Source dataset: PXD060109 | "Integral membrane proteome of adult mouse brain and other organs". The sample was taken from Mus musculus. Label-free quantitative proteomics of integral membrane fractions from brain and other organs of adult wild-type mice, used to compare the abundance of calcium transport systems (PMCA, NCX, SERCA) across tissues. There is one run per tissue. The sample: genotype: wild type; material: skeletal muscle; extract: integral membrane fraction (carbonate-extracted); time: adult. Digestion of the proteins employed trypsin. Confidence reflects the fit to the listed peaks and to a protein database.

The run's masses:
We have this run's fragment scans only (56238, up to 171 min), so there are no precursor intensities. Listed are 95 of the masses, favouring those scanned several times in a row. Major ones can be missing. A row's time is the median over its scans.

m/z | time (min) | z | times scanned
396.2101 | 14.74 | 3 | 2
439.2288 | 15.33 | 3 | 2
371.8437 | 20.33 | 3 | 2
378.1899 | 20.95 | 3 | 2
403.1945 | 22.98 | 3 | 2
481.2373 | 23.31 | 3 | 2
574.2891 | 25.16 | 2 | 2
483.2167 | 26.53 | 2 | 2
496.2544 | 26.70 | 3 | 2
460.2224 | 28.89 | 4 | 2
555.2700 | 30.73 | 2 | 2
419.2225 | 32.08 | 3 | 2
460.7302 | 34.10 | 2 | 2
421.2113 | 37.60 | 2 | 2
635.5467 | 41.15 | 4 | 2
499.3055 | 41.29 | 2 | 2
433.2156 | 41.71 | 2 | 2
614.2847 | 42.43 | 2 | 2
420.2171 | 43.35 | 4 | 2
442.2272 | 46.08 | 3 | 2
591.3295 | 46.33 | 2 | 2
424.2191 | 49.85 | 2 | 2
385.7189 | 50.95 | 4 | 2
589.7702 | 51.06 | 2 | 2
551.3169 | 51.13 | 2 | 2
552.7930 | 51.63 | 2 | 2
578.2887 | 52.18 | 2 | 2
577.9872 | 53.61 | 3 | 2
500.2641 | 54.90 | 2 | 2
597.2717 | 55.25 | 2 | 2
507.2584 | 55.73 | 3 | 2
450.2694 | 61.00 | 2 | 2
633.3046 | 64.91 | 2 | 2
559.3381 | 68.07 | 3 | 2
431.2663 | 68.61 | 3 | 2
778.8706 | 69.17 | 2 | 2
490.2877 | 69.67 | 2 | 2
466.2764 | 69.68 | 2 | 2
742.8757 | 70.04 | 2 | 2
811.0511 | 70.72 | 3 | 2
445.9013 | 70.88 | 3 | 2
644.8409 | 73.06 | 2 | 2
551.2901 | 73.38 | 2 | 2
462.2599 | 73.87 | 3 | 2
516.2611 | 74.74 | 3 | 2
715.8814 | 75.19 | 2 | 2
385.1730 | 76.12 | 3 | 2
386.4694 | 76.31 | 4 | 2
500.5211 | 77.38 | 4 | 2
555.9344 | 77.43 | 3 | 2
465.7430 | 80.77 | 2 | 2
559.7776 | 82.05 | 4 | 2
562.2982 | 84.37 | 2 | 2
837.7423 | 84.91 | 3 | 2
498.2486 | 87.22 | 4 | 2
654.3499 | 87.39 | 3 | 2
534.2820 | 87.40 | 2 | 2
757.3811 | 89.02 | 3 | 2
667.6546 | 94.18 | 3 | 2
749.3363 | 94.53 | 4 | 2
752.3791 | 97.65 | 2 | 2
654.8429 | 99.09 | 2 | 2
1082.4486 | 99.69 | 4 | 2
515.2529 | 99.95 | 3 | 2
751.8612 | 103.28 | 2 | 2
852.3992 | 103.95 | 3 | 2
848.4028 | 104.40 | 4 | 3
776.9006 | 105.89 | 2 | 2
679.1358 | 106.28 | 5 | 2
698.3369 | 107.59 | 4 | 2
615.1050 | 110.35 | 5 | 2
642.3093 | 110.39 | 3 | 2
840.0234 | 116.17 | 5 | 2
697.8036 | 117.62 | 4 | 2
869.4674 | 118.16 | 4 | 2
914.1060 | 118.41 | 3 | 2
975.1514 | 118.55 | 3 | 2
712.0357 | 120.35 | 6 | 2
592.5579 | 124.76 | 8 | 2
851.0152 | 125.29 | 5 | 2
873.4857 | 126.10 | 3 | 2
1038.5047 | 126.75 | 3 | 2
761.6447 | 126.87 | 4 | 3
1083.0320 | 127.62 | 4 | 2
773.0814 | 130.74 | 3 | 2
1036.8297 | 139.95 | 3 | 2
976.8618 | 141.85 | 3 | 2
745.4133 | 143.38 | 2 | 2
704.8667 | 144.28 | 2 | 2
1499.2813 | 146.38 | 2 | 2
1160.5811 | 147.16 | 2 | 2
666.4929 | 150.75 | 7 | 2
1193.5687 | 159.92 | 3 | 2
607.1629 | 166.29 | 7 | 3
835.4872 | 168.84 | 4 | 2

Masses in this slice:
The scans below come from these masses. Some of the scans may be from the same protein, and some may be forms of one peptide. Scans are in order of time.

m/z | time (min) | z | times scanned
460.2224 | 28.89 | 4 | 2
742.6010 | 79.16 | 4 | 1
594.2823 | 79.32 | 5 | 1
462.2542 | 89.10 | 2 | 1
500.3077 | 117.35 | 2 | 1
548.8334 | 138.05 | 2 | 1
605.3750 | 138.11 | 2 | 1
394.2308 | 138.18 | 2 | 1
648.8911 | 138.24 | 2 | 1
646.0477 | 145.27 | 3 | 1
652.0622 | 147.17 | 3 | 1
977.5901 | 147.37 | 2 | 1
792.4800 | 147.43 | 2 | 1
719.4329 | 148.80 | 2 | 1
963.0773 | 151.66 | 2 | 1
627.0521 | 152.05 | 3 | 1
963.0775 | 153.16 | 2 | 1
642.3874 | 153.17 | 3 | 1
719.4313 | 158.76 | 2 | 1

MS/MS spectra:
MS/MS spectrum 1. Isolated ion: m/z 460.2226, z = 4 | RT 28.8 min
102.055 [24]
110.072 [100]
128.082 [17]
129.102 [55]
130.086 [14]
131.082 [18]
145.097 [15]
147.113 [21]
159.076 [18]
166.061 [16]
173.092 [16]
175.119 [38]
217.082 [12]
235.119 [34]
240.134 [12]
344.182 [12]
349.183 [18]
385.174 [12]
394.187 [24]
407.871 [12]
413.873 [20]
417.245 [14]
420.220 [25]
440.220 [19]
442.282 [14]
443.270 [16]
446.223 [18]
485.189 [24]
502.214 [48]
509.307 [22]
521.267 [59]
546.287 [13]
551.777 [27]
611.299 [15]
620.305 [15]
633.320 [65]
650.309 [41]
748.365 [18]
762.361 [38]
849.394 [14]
Labelled peaks: 175.12 = y1 | 349.18 = y3 | 420.22 = y4 | 521.27 = y5 | 650.31 = y6 | 394.19 = y7(2+) | 551.78 = y10(2+) | 620.31 = y11(2+) | 413.87 = y11(3+) | 446.22 = y12(3+) | 502.21 = b4 | 611.30 = y11-18(2+) | 240.13 = b2-18 | 485.19 = b4-17 | 131.08 = int. AS-28 | 145.10 = int. TA-28 | 159.08 = int. AS | 173.09 = int. TA | 235.12 = int. PH | 102.06 = E immonium | 110.07 = H immonium
Candidates: {"KEEDPHTTLHETASSR": 0.99}

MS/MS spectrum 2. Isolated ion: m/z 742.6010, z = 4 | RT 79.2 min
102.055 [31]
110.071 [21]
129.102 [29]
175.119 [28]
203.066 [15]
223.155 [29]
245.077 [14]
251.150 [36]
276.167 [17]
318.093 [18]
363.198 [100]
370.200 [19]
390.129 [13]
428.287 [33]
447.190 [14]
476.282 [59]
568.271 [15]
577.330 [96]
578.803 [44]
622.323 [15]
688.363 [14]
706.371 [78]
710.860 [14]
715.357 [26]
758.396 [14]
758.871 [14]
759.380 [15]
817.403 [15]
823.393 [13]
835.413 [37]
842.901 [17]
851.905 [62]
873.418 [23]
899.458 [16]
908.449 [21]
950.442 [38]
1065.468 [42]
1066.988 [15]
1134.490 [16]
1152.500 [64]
Labelled peaks: 175.12 = y1 | 276.17 = y2 | 363.20 = y3 | 476.28 = y4 | 577.33 = y5 | 706.37 = y6 | 835.41 = y7 | 950.44 = y8 | 1065.47 = y9 | 1152.50 = y10 | 251.15 = b2 | 758.40 = b6 | 873.42 = b7 | 622.32 = b10(2+) | 715.36 = b12(2+) | 758.87 = b13(2+) | 823.39 = b14(2+) | 851.91 = b15(2+) | 568.27 = b15(3+) | 908.45 = b16(2+) | 1066.99 = b19(2+) | 688.36 = y6-18 | 817.40 = y7-18 | 1134.49 = y10-18 | 370.20 = b3-18 | 842.90 = b15-18(2+) | 223.16 = a2 | 203.07 = int. SD | 245.08 = int. DE | 318.09 = int. SDD | 102.06 = E immonium | 110.07 = H immonium
Candidates: {"HIHQELDKELGESEGLSDDEETISTR": 0.99}

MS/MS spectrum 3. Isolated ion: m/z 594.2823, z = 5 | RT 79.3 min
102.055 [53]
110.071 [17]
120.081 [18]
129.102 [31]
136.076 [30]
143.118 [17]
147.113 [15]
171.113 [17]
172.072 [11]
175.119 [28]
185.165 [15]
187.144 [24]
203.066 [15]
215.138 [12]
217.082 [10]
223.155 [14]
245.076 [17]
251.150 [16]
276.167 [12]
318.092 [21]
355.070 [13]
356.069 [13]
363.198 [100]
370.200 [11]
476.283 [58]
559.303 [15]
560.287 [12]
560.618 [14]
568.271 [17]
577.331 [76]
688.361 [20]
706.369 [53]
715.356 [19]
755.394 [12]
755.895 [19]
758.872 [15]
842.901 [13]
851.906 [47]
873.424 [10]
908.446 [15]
The same neutral mass as scan 2, in a different charge state and at about the same time. Shared peaks include scan 2's b15(3+), b16(2+), y1, y2, y3, y4, y5 and y6.
Labelled peaks: 175.12 = y1 | 276.17 = y2 | 363.20 = y3 | 476.28 = y4 | 577.33 = y5 | 706.37 = y6 | 251.15 = b2 | 873.42 = b7 | 715.36 = b12(2+) | 758.87 = b13(2+) | 851.91 = b15(2+) | 568.27 = b15(3+) | 908.45 = b16(2+) | 688.36 = y6-18 | 370.20 = b3-18 | 842.90 = b15-18(2+) | 223.16 = a2 | 143.12 = int. LG-28 | 171.11 = int. LG | 187.14 = int. TI-28 | 203.07 = int. SD | 215.14 = int. TI | 217.08 = int. ES | 245.08 = int. DE | 318.09 = int. SDD | 102.06 = E immonium | 110.07 = H immonium
Candidates: {"HIHQELDKELGESEGLSDDEETISTR": 0.90}

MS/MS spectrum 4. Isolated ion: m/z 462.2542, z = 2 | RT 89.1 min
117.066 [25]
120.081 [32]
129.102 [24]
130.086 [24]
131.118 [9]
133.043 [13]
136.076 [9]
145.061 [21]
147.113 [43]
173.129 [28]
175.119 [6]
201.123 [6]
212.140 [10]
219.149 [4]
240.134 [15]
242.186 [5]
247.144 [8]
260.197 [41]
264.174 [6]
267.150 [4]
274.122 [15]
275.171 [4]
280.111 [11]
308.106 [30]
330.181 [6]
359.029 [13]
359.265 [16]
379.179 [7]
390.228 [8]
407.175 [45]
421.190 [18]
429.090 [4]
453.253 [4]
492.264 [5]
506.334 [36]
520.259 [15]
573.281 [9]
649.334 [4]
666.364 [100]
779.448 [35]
Labelled peaks: 147.11 = y1 | 260.20 = y2 | 359.27 = y3 | 506.33 = y4 | 666.36 = y5 | 779.45 = y6 | 390.23 = y6(2+) | 145.06 = b2 | 129.10 = y1-18 | 130.09 = y1-17 | 242.19 = y2-18 | 649.33 = y5-17 | 240.13 = b3-18 | 117.07 = a2 | 453.25 = parent-18(2+) | 173.13 = int. SL-28 | 201.12 = int. SL | 219.15 = int. FV-28 | 247.14 = int. FV | 274.12 = int. LC(cam) | 280.11 = int. C(cam)F-28 | 308.11 = int. C(cam)F | 407.18 = int. C(cam)FV | 421.19 = int. LC(cam)F | 520.26 = int. LC(cam)FV | 120.08 = F immonium | 133.04 = C(cam) immonium
Candidates: {"GSLC(cam)FVLK": 0.99}

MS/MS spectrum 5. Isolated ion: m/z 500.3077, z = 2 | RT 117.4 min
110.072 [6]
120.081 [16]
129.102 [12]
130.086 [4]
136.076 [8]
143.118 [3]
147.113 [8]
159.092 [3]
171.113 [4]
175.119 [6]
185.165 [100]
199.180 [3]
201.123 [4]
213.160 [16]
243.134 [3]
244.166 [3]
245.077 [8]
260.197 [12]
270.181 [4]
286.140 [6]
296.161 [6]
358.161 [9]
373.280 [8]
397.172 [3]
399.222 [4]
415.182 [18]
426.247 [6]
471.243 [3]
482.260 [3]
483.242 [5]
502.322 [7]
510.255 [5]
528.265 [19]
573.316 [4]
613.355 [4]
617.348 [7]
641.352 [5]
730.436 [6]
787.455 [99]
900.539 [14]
Labelled peaks: 147.11 = y1 | 260.20 = y2 | 373.28 = y3 | 502.32 = y4 | 617.35 = y5 | 730.44 = y6 | 787.46 = y7 | 900.54 = y8 | 213.16 = b2 | 270.18 = b3 | 129.10 = y1-18 | 130.09 = y1-17 | 185.17 = a2 | 143.12 = int. IG-28 | 171.11 = int. IG | 243.13 = int. EL | 245.08 = int. DE | 286.14 = int. GLD | 358.16 = int. LDE | 399.22 = int. IGLD | 415.18 = int. GLDE | 471.24 = int. LDEL
Candidates: {"VIGLDELLK": 0.99}

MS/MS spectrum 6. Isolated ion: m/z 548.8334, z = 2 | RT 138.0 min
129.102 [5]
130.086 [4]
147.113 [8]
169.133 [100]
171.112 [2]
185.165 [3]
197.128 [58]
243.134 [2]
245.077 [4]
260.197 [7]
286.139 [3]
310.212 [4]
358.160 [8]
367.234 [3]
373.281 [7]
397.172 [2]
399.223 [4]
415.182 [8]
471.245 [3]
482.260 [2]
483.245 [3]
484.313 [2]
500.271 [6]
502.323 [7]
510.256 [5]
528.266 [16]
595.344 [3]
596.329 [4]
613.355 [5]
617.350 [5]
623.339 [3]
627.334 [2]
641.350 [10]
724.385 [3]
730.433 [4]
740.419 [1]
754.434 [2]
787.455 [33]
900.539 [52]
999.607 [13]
Compared with scan 5, this peptide measures about 97.05 Da heavier. The peaks in common include that scan's y1, y2, y3, y4, y5, y6, y7 and y8. Shifted by that mass: scan 5's b2 to 310.21 (b3 here), b3 to 367.23 (b4 here).
Labelled peaks: 147.11 = y1 | 260.20 = y2 | 373.28 = y3 | 502.32 = y4 | 617.35 = y5 | 730.43 = y6 | 787.46 = y7 | 900.54 = y8 | 999.61 = y9 | 197.13 = b2 | 310.21 = b3 | 367.23 = b4 | 595.34 = b6 | 724.39 = b7 | 129.10 = y1-18 | 130.09 = y1-17 | 484.31 = y4-18 | 169.13 = a2 | 171.11 = int. IG | 243.13 = int. EL | 245.08 = int. DE | 286.14 = int. GLD | 358.16 = int. LDE | 399.22 = int. IGLD | 415.18 = int. GLDE | 471.25 = int. LDEL
Candidates: {"PVIGLDELLK": 0.99}

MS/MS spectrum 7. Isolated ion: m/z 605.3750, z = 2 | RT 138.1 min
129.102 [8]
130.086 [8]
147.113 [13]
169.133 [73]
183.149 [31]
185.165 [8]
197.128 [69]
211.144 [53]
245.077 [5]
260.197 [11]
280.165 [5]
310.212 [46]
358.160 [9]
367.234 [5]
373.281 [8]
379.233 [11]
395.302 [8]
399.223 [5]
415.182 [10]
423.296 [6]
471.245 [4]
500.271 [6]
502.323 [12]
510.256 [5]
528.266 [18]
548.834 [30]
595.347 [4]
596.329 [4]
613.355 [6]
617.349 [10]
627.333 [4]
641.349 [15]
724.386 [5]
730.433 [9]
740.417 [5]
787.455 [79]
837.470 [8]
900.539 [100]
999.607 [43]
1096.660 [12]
Against scan 6, this peptide measures about 113.08 Da heavier. The peaks in common include that scan's y2, y3, y4, y5, y6, y7, y8 and y9. Moved by the same mass: scan 6's b2 to 310.21 (b3 here), b3 to 423.30 (b4 here), b7 to 837.47 (b8 here).
Labelled peaks: 147.11 = y1 | 260.20 = y2 | 373.28 = y3 | 502.32 = y4 | 617.35 = y5 | 730.43 = y6 | 787.46 = y7 | 900.54 = y8 | 999.61 = y9 | 1096.66 = y10 | 548.83 = y10(2+) | 211.14 = b2 | 310.21 = b3 | 423.30 = b4 | 837.47 = b8 | 129.10 = y1-18 | 130.09 = y1-17 | 183.15 = a2 | 395.30 = a4 | 169.13 = int. PV-28 | 197.13 = int. PV | 245.08 = int. DE | 358.16 = int. LDE | 367.23 = int. PVIG | 399.22 = int. IGLD | 415.18 = int. GLDE | 471.25 = int. LDEL | 595.35 = int. PVIGLD
Candidates: {"LPVIGLDELLK": 0.99}

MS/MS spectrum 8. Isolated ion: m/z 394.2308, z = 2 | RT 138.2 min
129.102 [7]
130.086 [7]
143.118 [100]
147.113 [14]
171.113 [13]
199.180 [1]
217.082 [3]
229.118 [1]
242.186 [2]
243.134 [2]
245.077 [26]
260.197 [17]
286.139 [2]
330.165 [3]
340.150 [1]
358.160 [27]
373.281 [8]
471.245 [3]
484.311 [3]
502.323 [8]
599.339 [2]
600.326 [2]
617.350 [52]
Against scan 5, the neutral mass is about 212.15 Da lighter. Shared peaks include scan 5's y1, y2, y3, y4 and y5.
Labelled peaks: 147.11 = y1 | 260.20 = y2 | 373.28 = y3 | 502.32 = y4 | 617.35 = y5 | 171.11 = b2 | 286.14 = b3 | 129.10 = y1-18 | 130.09 = y1-17 | 242.19 = y2-18 | 484.31 = y4-18 | 599.34 = y5-18 | 600.33 = y5-17 | 143.12 = a2 | 217.08 = int. DE-28 | 229.12 = int. LD | 243.13 = int. EL | 245.08 = int. DE | 340.15 = int. LDE-18 | 358.16 = int. LDE | 471.25 = int. LDEL
Candidates: {"GLDELLK": 0.99}

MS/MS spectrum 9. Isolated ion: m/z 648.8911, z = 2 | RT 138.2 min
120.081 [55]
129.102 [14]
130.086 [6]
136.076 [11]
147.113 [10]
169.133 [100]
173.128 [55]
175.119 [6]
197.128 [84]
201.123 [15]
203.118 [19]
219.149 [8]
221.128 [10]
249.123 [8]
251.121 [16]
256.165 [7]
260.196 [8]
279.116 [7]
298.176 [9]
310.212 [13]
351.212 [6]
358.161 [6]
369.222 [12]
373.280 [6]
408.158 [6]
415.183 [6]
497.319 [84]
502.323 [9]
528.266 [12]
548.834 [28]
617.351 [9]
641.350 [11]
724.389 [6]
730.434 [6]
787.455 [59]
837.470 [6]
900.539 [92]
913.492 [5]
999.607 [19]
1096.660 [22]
Compared with scan 7, this peptide measures about 87.03 Da heavier. Recurring here: that scan's y4, y5, y6, y7, y8, y9, y10 and y10(2+). Shifted by that mass: that scan's b2 to 298.18 (b3 here).
Labelled peaks: 147.11 = y1 | 260.20 = y2 | 373.28 = y3 | 502.32 = y4 | 617.35 = y5 | 730.43 = y6 | 787.46 = y7 | 900.54 = y8 | 999.61 = y9 | 1096.66 = y10 | 548.83 = y10(2+) | 201.12 = b2 | 298.18 = b3 | 129.10 = y1-18 | 130.09 = y1-17 | 173.13 = a2 | 169.13 = int. PV-28 | 197.13 = int. PV | 310.21 = int. LPV | 358.16 = int. LDE | 415.18 = int. GLDE
Candidates: {"SLPVIGLDELLK": 0.99}

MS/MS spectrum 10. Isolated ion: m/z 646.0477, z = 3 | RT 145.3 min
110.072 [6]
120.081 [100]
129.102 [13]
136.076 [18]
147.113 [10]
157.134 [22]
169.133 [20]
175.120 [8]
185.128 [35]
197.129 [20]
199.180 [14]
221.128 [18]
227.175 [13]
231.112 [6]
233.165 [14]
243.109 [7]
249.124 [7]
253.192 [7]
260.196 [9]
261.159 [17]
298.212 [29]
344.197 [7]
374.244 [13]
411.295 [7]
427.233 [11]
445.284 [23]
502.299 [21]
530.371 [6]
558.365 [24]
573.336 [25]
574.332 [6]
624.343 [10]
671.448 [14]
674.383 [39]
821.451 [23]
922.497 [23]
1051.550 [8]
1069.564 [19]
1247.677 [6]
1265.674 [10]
Labelled peaks: 147.11 = y1 | 260.20 = y2 | 502.30 = y5 | 573.34 = y6 | 674.38 = y7 | 821.45 = y8 | 922.50 = y9 | 1069.56 = y10 | 185.13 = b2 | 298.21 = b3 | 411.30 = b4 | 558.37 = b5 | 671.45 = b6 | 129.10 = y1-18 | 1051.55 = y10-18 | 1247.68 = y12-18 | 624.34 = y12-18(2+) | 157.13 = a2 | 530.37 = a5 | 169.13 = int. PV-28 | 197.13 = int. PV | 199.18 = int. II-28 | 221.13 = int. FT-28 | 227.18 = int. II | 231.11 = int. FT-18 | 233.17 = int. IF-28 | 243.11 = int. AGN | 249.12 = int. FT | 261.16 = int. IF | 344.20 = int. PVF | 374.24 = int. IIF | 120.08 = F immonium
Candidates: {"LAIIFLPVFTFTAGNALK": 0.99}

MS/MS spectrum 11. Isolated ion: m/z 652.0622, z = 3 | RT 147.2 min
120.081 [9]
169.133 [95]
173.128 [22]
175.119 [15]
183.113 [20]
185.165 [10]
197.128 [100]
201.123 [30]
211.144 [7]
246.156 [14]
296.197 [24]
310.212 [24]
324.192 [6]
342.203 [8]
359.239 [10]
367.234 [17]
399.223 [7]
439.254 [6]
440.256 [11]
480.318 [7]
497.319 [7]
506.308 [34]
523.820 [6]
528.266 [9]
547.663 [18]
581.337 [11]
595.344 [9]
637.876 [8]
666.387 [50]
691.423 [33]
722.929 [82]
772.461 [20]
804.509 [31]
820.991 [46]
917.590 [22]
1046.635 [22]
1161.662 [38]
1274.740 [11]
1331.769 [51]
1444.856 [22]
Compared with scan 9, this peptide measures about 657.40 Da heavier. Moved by the same mass: scan 9's y1 to 804.51 (y6 here), y2 to 917.59 (y7 here), y5 to 1274.74 (y10 here), y7 to 1444.86 (y12 here).
Labelled peaks: 175.12 = y1 | 246.16 = y2 | 359.24 = y3 | 506.31 = y4 | 691.42 = y5 | 804.51 = y6 | 917.59 = y7 | 1046.64 = y8 | 523.82 = y8(2+) | 1161.66 = y9 | 581.34 = y9(2+) | 1274.74 = y10 | 637.88 = y10(2+) | 1331.77 = y11 | 666.39 = y11(2+) | 1444.86 = y12 | 722.93 = y12(2+) | 772.46 = y13(2+) | 820.99 = y14(2+) | 547.66 = y14(3+) | 201.12 = b2 | 183.11 = b2-18 | 296.20 = b3-18 | 173.13 = a2 | 169.13 = int. PV-28 | 197.13 = int. PV | 211.14 = int. LP | 310.21 = int. LPV | 367.23 = int. PVIG | 399.22 = int. IGLD | 480.32 = int. PVIGL | 595.34 = int. PVIGLD | 120.08 = F immonium
Candidates: {"ISLPVIGLDELLK(cam)FIAR": 0.90}

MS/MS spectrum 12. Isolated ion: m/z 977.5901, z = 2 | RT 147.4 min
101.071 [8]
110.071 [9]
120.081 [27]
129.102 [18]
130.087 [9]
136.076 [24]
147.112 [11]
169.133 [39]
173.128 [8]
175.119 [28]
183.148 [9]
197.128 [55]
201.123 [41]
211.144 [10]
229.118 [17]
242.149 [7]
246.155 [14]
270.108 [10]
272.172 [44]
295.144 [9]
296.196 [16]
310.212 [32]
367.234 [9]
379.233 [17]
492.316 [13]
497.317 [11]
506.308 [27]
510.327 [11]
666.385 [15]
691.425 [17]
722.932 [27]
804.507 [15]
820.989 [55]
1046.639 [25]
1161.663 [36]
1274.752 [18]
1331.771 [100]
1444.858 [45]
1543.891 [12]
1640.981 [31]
Same neutral mass as scan 11, in a different charge state and at about the same time. Shared peaks include that scan's y8, y9, y10, y11, y11(2+), y12, y12(2+) and y14(2+).
Labelled peaks: 175.12 = y1 | 246.16 = y2 | 506.31 = y4 | 691.43 = y5 | 804.51 = y6 | 1046.64 = y8 | 1161.66 = y9 | 1274.75 = y10 | 1331.77 = y11 | 666.39 = y11(2+) | 1444.86 = y12 | 722.93 = y12(2+) | 1640.98 = y14 | 820.99 = y14(2+) | 201.12 = b2 | 510.33 = b5 | 296.20 = b3-18 | 492.32 = b5-18 | 173.13 = a2 | 169.13 = int. PV-28 | 183.15 = int. LP-28 | 197.13 = int. PV | 211.14 = int. LP | 229.12 = int. LD | 310.21 = int. LPV | 367.23 = int. PVIG | 120.08 = F immonium
Candidates: {"ISLPVIGLDELLK(cam)FIAR": 0.90}

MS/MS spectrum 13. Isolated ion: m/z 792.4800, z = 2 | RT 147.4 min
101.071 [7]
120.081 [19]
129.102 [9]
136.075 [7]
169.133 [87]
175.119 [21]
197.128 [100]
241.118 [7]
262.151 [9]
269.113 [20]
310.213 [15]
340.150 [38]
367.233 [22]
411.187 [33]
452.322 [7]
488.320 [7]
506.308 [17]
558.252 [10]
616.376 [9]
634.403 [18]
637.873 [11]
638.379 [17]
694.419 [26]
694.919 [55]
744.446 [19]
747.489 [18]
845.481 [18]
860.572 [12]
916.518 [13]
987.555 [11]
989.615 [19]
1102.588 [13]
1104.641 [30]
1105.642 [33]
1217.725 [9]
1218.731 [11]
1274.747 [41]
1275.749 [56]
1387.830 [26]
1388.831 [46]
Relative to scan 6, this peptide measures about 487.29 Da heavier. The peaks in common include scan 6's b2, b3 and b4. Shifted by that mass: that scan's y1 to 634.40 (y5 here), y2 to 747.49 (y6 here), y3 to 860.57 (y7 here), y4 to 989.62 (y8 here), y5 to 1104.64 (y9 here).
Labelled peaks: 175.12 = y1 | 506.31 = y4 | 634.40 = y5 | 747.49 = y6 | 860.57 = y7 | 989.62 = y8 | 1104.64 = y9 | 1217.73 = y10 | 1274.75 = y11 | 637.87 = y11(2+) | 1387.83 = y12 | 694.42 = y12(2+) | 197.13 = b2 | 310.21 = b3 | 367.23 = b4 | 169.13 = a2 | 120.08 = F immonium | 1105.64 = y9 isotope | 1218.73 = y10 isotope | 1275.75 = y11 isotope
Candidates: {"PVIGLDELLKFIAR": 0.99}

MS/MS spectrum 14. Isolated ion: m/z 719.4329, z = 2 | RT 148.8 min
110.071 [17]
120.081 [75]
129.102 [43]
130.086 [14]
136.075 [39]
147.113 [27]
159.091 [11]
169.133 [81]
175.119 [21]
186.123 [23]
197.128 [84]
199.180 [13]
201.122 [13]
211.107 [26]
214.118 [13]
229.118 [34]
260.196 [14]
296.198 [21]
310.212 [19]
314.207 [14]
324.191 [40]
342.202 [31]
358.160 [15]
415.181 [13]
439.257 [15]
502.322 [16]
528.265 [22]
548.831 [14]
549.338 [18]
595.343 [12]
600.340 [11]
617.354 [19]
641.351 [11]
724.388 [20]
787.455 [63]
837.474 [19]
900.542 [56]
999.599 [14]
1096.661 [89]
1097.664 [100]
Relative to scan 9, the neutral mass is about 141.08 Da heavier. The peaks in common include that scan's y2, y4, y5, y7, y8, y9, y10 and y10(2+). Moved by the same mass: scan 9's b2 to 342.20 (b3 here), b3 to 439.26 (b4 here).
Labelled peaks: 147.11 = y1 | 260.20 = y2 | 502.32 = y4 | 617.35 = y5 | 787.46 = y7 | 900.54 = y8 | 999.60 = y9 | 1096.66 = y10 | 548.83 = y10(2+) | 229.12 = b2 | 342.20 = b3 | 439.26 = b4 | 129.10 = y1-18 | 130.09 = y1-17 | 211.11 = b2-18 | 324.19 = b3-18 | 201.12 = a2 | 314.21 = a3 | 169.13 = int. PV-28 | 197.13 = int. PV | 310.21 = int. LPV | 358.16 = int. LDE | 415.18 = int. GLDE | 595.34 = int. PVIGLD | 549.34 = y10(2+) isotope | 1097.66 = y10 isotope
Candidates: {"(fo)-ISLPVIGLDELLK": 0.70, "IS(fo)LPVIGLDELLK": 0.15}
Localization is not certain.

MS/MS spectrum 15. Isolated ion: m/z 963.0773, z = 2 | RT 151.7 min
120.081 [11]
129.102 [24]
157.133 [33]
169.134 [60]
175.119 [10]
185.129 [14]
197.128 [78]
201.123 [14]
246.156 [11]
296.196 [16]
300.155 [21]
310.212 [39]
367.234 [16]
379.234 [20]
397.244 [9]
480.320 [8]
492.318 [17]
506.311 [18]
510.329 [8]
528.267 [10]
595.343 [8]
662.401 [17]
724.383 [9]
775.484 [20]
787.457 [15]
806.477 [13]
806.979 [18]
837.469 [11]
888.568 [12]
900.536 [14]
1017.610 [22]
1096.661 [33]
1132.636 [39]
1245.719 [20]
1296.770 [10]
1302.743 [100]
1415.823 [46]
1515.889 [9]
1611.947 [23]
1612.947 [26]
Relative to scan 11, the neutral mass is about 29.02 Da lighter. Recurring here: that scan's b2, y1, y2 and y4. Moved by the same mass: scan 11's y5 to 662.40, y6 to 775.48, y7 to 888.57, y8 to 1017.61, y9 to 1132.64.
Labelled peaks: 175.12 = y1 | 246.16 = y2 | 506.31 = y4 | 662.40 = y5 | 775.48 = y6 | 888.57 = y7 | 1017.61 = y8 | 1132.64 = y9 | 1245.72 = y10 | 1302.74 = y11 | 1415.82 = y12 | 1611.95 = y14 | 806.48 = y14(2+) | 201.12 = b2 | 510.33 = b5 | 296.20 = b3-18 | 492.32 = b5-18 | 157.13 = int. IA-28 | 169.13 = int. PV-28 | 185.13 = int. IA | 197.13 = int. PV | 310.21 = int. LPV | 367.23 = int. PVIG | 397.24 = int. SLPV | 480.32 = int. PVIGL | 595.34 = int. PVIGLD | 120.08 = F immonium | 806.98 = y14(2+) isotope | 1612.95 = y14 isotope
Candidates: {"ISLPVIGLDELLK(fo)FIAR": 0.90}

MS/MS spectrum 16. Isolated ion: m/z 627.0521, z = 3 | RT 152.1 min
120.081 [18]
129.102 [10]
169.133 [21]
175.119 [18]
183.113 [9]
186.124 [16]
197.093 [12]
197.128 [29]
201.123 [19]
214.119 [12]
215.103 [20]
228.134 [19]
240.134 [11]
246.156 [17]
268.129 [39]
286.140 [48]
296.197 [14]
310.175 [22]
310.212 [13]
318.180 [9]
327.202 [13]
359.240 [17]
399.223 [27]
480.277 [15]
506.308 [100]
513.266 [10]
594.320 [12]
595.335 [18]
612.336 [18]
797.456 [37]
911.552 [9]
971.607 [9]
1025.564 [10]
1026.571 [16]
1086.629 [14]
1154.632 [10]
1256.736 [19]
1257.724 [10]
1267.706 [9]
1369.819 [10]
Labelled peaks: 175.12 = y1 | 246.16 = y2 | 359.24 = y3 | 506.31 = y4 | 971.61 = y8 | 1086.63 = y9 | 1256.74 = y11 | 1369.82 = y12 | 201.12 = b2 | 183.11 = b2-18 | 296.20 = b3-18 | 286.14 = int. GLD | 310.21 = int. LPV | 399.22 = int. IGLD | 120.08 = F immonium
Candidates: {"ISLPVIGLDE(-h2o)LLKFIAR": 0.50, "ISLPVIGLD(-h2o)ELLKFIAR": 0.40}
Localization is not certain.

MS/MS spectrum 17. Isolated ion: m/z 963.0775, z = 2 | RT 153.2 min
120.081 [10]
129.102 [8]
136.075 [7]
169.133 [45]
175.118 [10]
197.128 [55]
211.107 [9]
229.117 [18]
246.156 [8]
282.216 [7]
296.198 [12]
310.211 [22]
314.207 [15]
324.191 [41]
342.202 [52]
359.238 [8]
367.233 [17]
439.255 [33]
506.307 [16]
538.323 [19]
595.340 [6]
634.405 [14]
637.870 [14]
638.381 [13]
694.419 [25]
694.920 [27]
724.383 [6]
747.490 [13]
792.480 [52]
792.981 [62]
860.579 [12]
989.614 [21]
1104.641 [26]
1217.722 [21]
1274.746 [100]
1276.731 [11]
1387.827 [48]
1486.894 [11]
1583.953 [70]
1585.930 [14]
Same precursor as scan 15. A modification may sit on another residue here, which would move the fragments between the two sites. Shared peaks include that scan's y1, y2 and y4.
Labelled peaks: 175.12 = y1 | 246.16 = y2 | 359.24 = y3 | 506.31 = y4 | 634.41 = y5 | 747.49 = y6 | 860.58 = y7 | 989.61 = y8 | 1104.64 = y9 | 1217.72 = y10 | 1274.75 = y11 | 637.87 = y11(2+) | 1387.83 = y12 | 694.42 = y12(2+) | 1486.89 = y13 | 1583.95 = y14 | 792.48 = y14(2+) | 229.12 = b2 | 342.20 = b3 | 439.26 = b4 | 538.32 = b5 | 211.11 = b2-18 | 324.19 = b3-18 | 314.21 = a3 | 169.13 = int. PV-28 | 197.13 = int. PV | 310.21 = int. LPV | 367.23 = int. PVIG | 595.34 = int. PVIGLD | 120.08 = F immonium | 694.92 = y12(2+) isotope | 792.98 = y14(2+) isotope
Candidates: {"(fo)-ISLPVIGLDELLKFIAR": 0.85}

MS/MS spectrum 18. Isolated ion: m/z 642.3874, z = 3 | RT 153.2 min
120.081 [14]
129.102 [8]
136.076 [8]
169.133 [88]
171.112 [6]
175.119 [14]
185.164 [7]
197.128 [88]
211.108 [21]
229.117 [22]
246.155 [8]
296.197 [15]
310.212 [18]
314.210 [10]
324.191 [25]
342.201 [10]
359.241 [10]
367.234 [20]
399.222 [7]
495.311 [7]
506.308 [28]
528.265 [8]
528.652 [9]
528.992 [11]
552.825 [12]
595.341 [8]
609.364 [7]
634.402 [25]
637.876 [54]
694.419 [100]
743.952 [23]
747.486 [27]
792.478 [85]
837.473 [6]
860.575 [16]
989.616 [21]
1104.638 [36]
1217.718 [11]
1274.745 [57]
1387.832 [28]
The same neutral mass as scan 17, in a different charge state and at about the same time. The peaks in common include scan 17's y8, y9, y10, y11, y11(2+), y12, y12(2+) and y14(2+).
Labelled peaks: 175.12 = y1 | 246.16 = y2 | 359.24 = y3 | 506.31 = y4 | 634.40 = y5 | 747.49 = y6 | 860.58 = y7 | 989.62 = y8 | 495.31 = y8(2+) | 1104.64 = y9 | 552.83 = y9(2+) | 1217.72 = y10 | 609.36 = y10(2+) | 1274.75 = y11 | 637.88 = y11(2+) | 1387.83 = y12 | 694.42 = y12(2+) | 743.95 = y13(2+) | 792.48 = y14(2+) | 528.65 = y14(3+) | 229.12 = b2 | 342.20 = b3 | 211.11 = b2-18 | 324.19 = b3-18 | 314.21 = a3 | 169.13 = int. PV-28 | 171.11 = int. IG | 197.13 = int. PV | 310.21 = int. LPV | 367.23 = int. PVIG | 399.22 = int. IGLD | 595.34 = int. PVIGLD | 120.08 = F immonium
Candidates: {"(fo)-ISLPVIGLDELLKFIAR": 0.55, "IS(fo)LPVIGLDELLKFIAR": 0.30}
Localization is not certain.

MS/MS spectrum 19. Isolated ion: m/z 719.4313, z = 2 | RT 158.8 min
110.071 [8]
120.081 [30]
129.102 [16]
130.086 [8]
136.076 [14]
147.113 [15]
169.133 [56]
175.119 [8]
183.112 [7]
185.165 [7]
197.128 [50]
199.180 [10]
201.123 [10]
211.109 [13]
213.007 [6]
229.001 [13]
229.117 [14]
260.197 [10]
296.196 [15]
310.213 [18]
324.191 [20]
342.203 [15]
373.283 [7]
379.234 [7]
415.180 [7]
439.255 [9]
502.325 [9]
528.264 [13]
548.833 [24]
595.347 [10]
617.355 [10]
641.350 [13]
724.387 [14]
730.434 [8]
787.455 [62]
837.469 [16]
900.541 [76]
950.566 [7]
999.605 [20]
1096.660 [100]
Compared with scan 17, the neutral mass is about 487.29 Da lighter. The peaks in common include that scan's b2, b3 and b4. Moved by the same mass: scan 17's y5 to 147.11 (y1 here), y6 to 260.20 (y2 here), y7 to 373.28 (y3 here), y8 to 502.33 (y4 here), y9 to 617.36 (y5 here).
Labelled peaks: 147.11 = y1 | 260.20 = y2 | 373.28 = y3 | 502.33 = y4 | 617.36 = y5 | 730.43 = y6 | 787.46 = y7 | 900.54 = y8 | 999.61 = y9 | 1096.66 = y10 | 548.83 = y10(2+) | 229.12 = b2 | 342.20 = b3 | 439.26 = b4 | 129.10 = y1-18 | 130.09 = y1-17 | 211.11 = b2-18 | 324.19 = b3-18 | 201.12 = a2 | 169.13 = int. PV-28 | 197.13 = int. PV | 310.21 = int. LPV | 415.18 = int. GLDE | 595.35 = int. PVIGLD
Candidates: {"(fo)-ISLPVIGLDELLK": 0.70, "IS(fo)LPVIGLDELLK": 0.15}
Localization is not certain.

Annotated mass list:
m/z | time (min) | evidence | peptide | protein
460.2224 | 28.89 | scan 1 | KEEDPHTTLHETASSR | Plpp1
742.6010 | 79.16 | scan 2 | HIHQELDKELGESEGLSDDEETISTR | Ank1
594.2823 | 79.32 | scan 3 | HIHQELDKELGESEGLSDDEETISTR | Ank1
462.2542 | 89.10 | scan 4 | GSLC(cam)FVLK | Ank1
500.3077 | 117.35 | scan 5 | VIGLDELLK | Atp2a1
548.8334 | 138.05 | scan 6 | PVIGLDELLK | Atp2a1
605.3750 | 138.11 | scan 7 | LPVIGLDELLK | Atp2a1
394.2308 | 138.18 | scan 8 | GLDELLK | Atp2a1
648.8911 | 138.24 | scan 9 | SLPVIGLDELLK | Atp2a1
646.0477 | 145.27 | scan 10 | LAIIFLPVFTFTAGNALK | Parl
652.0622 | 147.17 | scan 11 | ISLPVIGLDELLK(cam)FIAR | Atp2a1
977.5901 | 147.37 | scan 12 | ISLPVIGLDELLK(cam)FIAR | Atp2a1
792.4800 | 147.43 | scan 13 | PVIGLDELLKFIAR | Atp2a1
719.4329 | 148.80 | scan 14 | (fo)-ISLPVIGLDELLK (site uncertain) | Atp2a1
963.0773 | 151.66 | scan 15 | ISLPVIGLDELLK(fo)FIAR | Atp2a1
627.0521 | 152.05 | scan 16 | ISLPVIGLDE(-h2o)LLKFIAR (site uncertain) | Atp2a1
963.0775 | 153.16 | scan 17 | (fo)-ISLPVIGLDELLKFIAR | Atp2a1
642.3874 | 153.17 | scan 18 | (fo)-ISLPVIGLDELLKFIAR (site uncertain) | Atp2a1
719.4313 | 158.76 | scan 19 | (fo)-ISLPVIGLDELLK (site uncertain) | Atp2a1

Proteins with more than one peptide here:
- Scans 2, 3 and 4: 2 peptides of Isoform Mu7 of Ankyrin-1 (Ank1, Q02357-7). These scans cover residues 31-64 of its 155 residues.
- Scans 5, 6, 7, 8, 9, 11, 12, 13, 14, 15, 16, 17, 18 and 19: 8 peptides of Sarcoplasmic/endoplasmic reticulum calcium ATPase 1 (Atp2a1, Q8R429). These scans cover residues 973-989 of its 994 residues.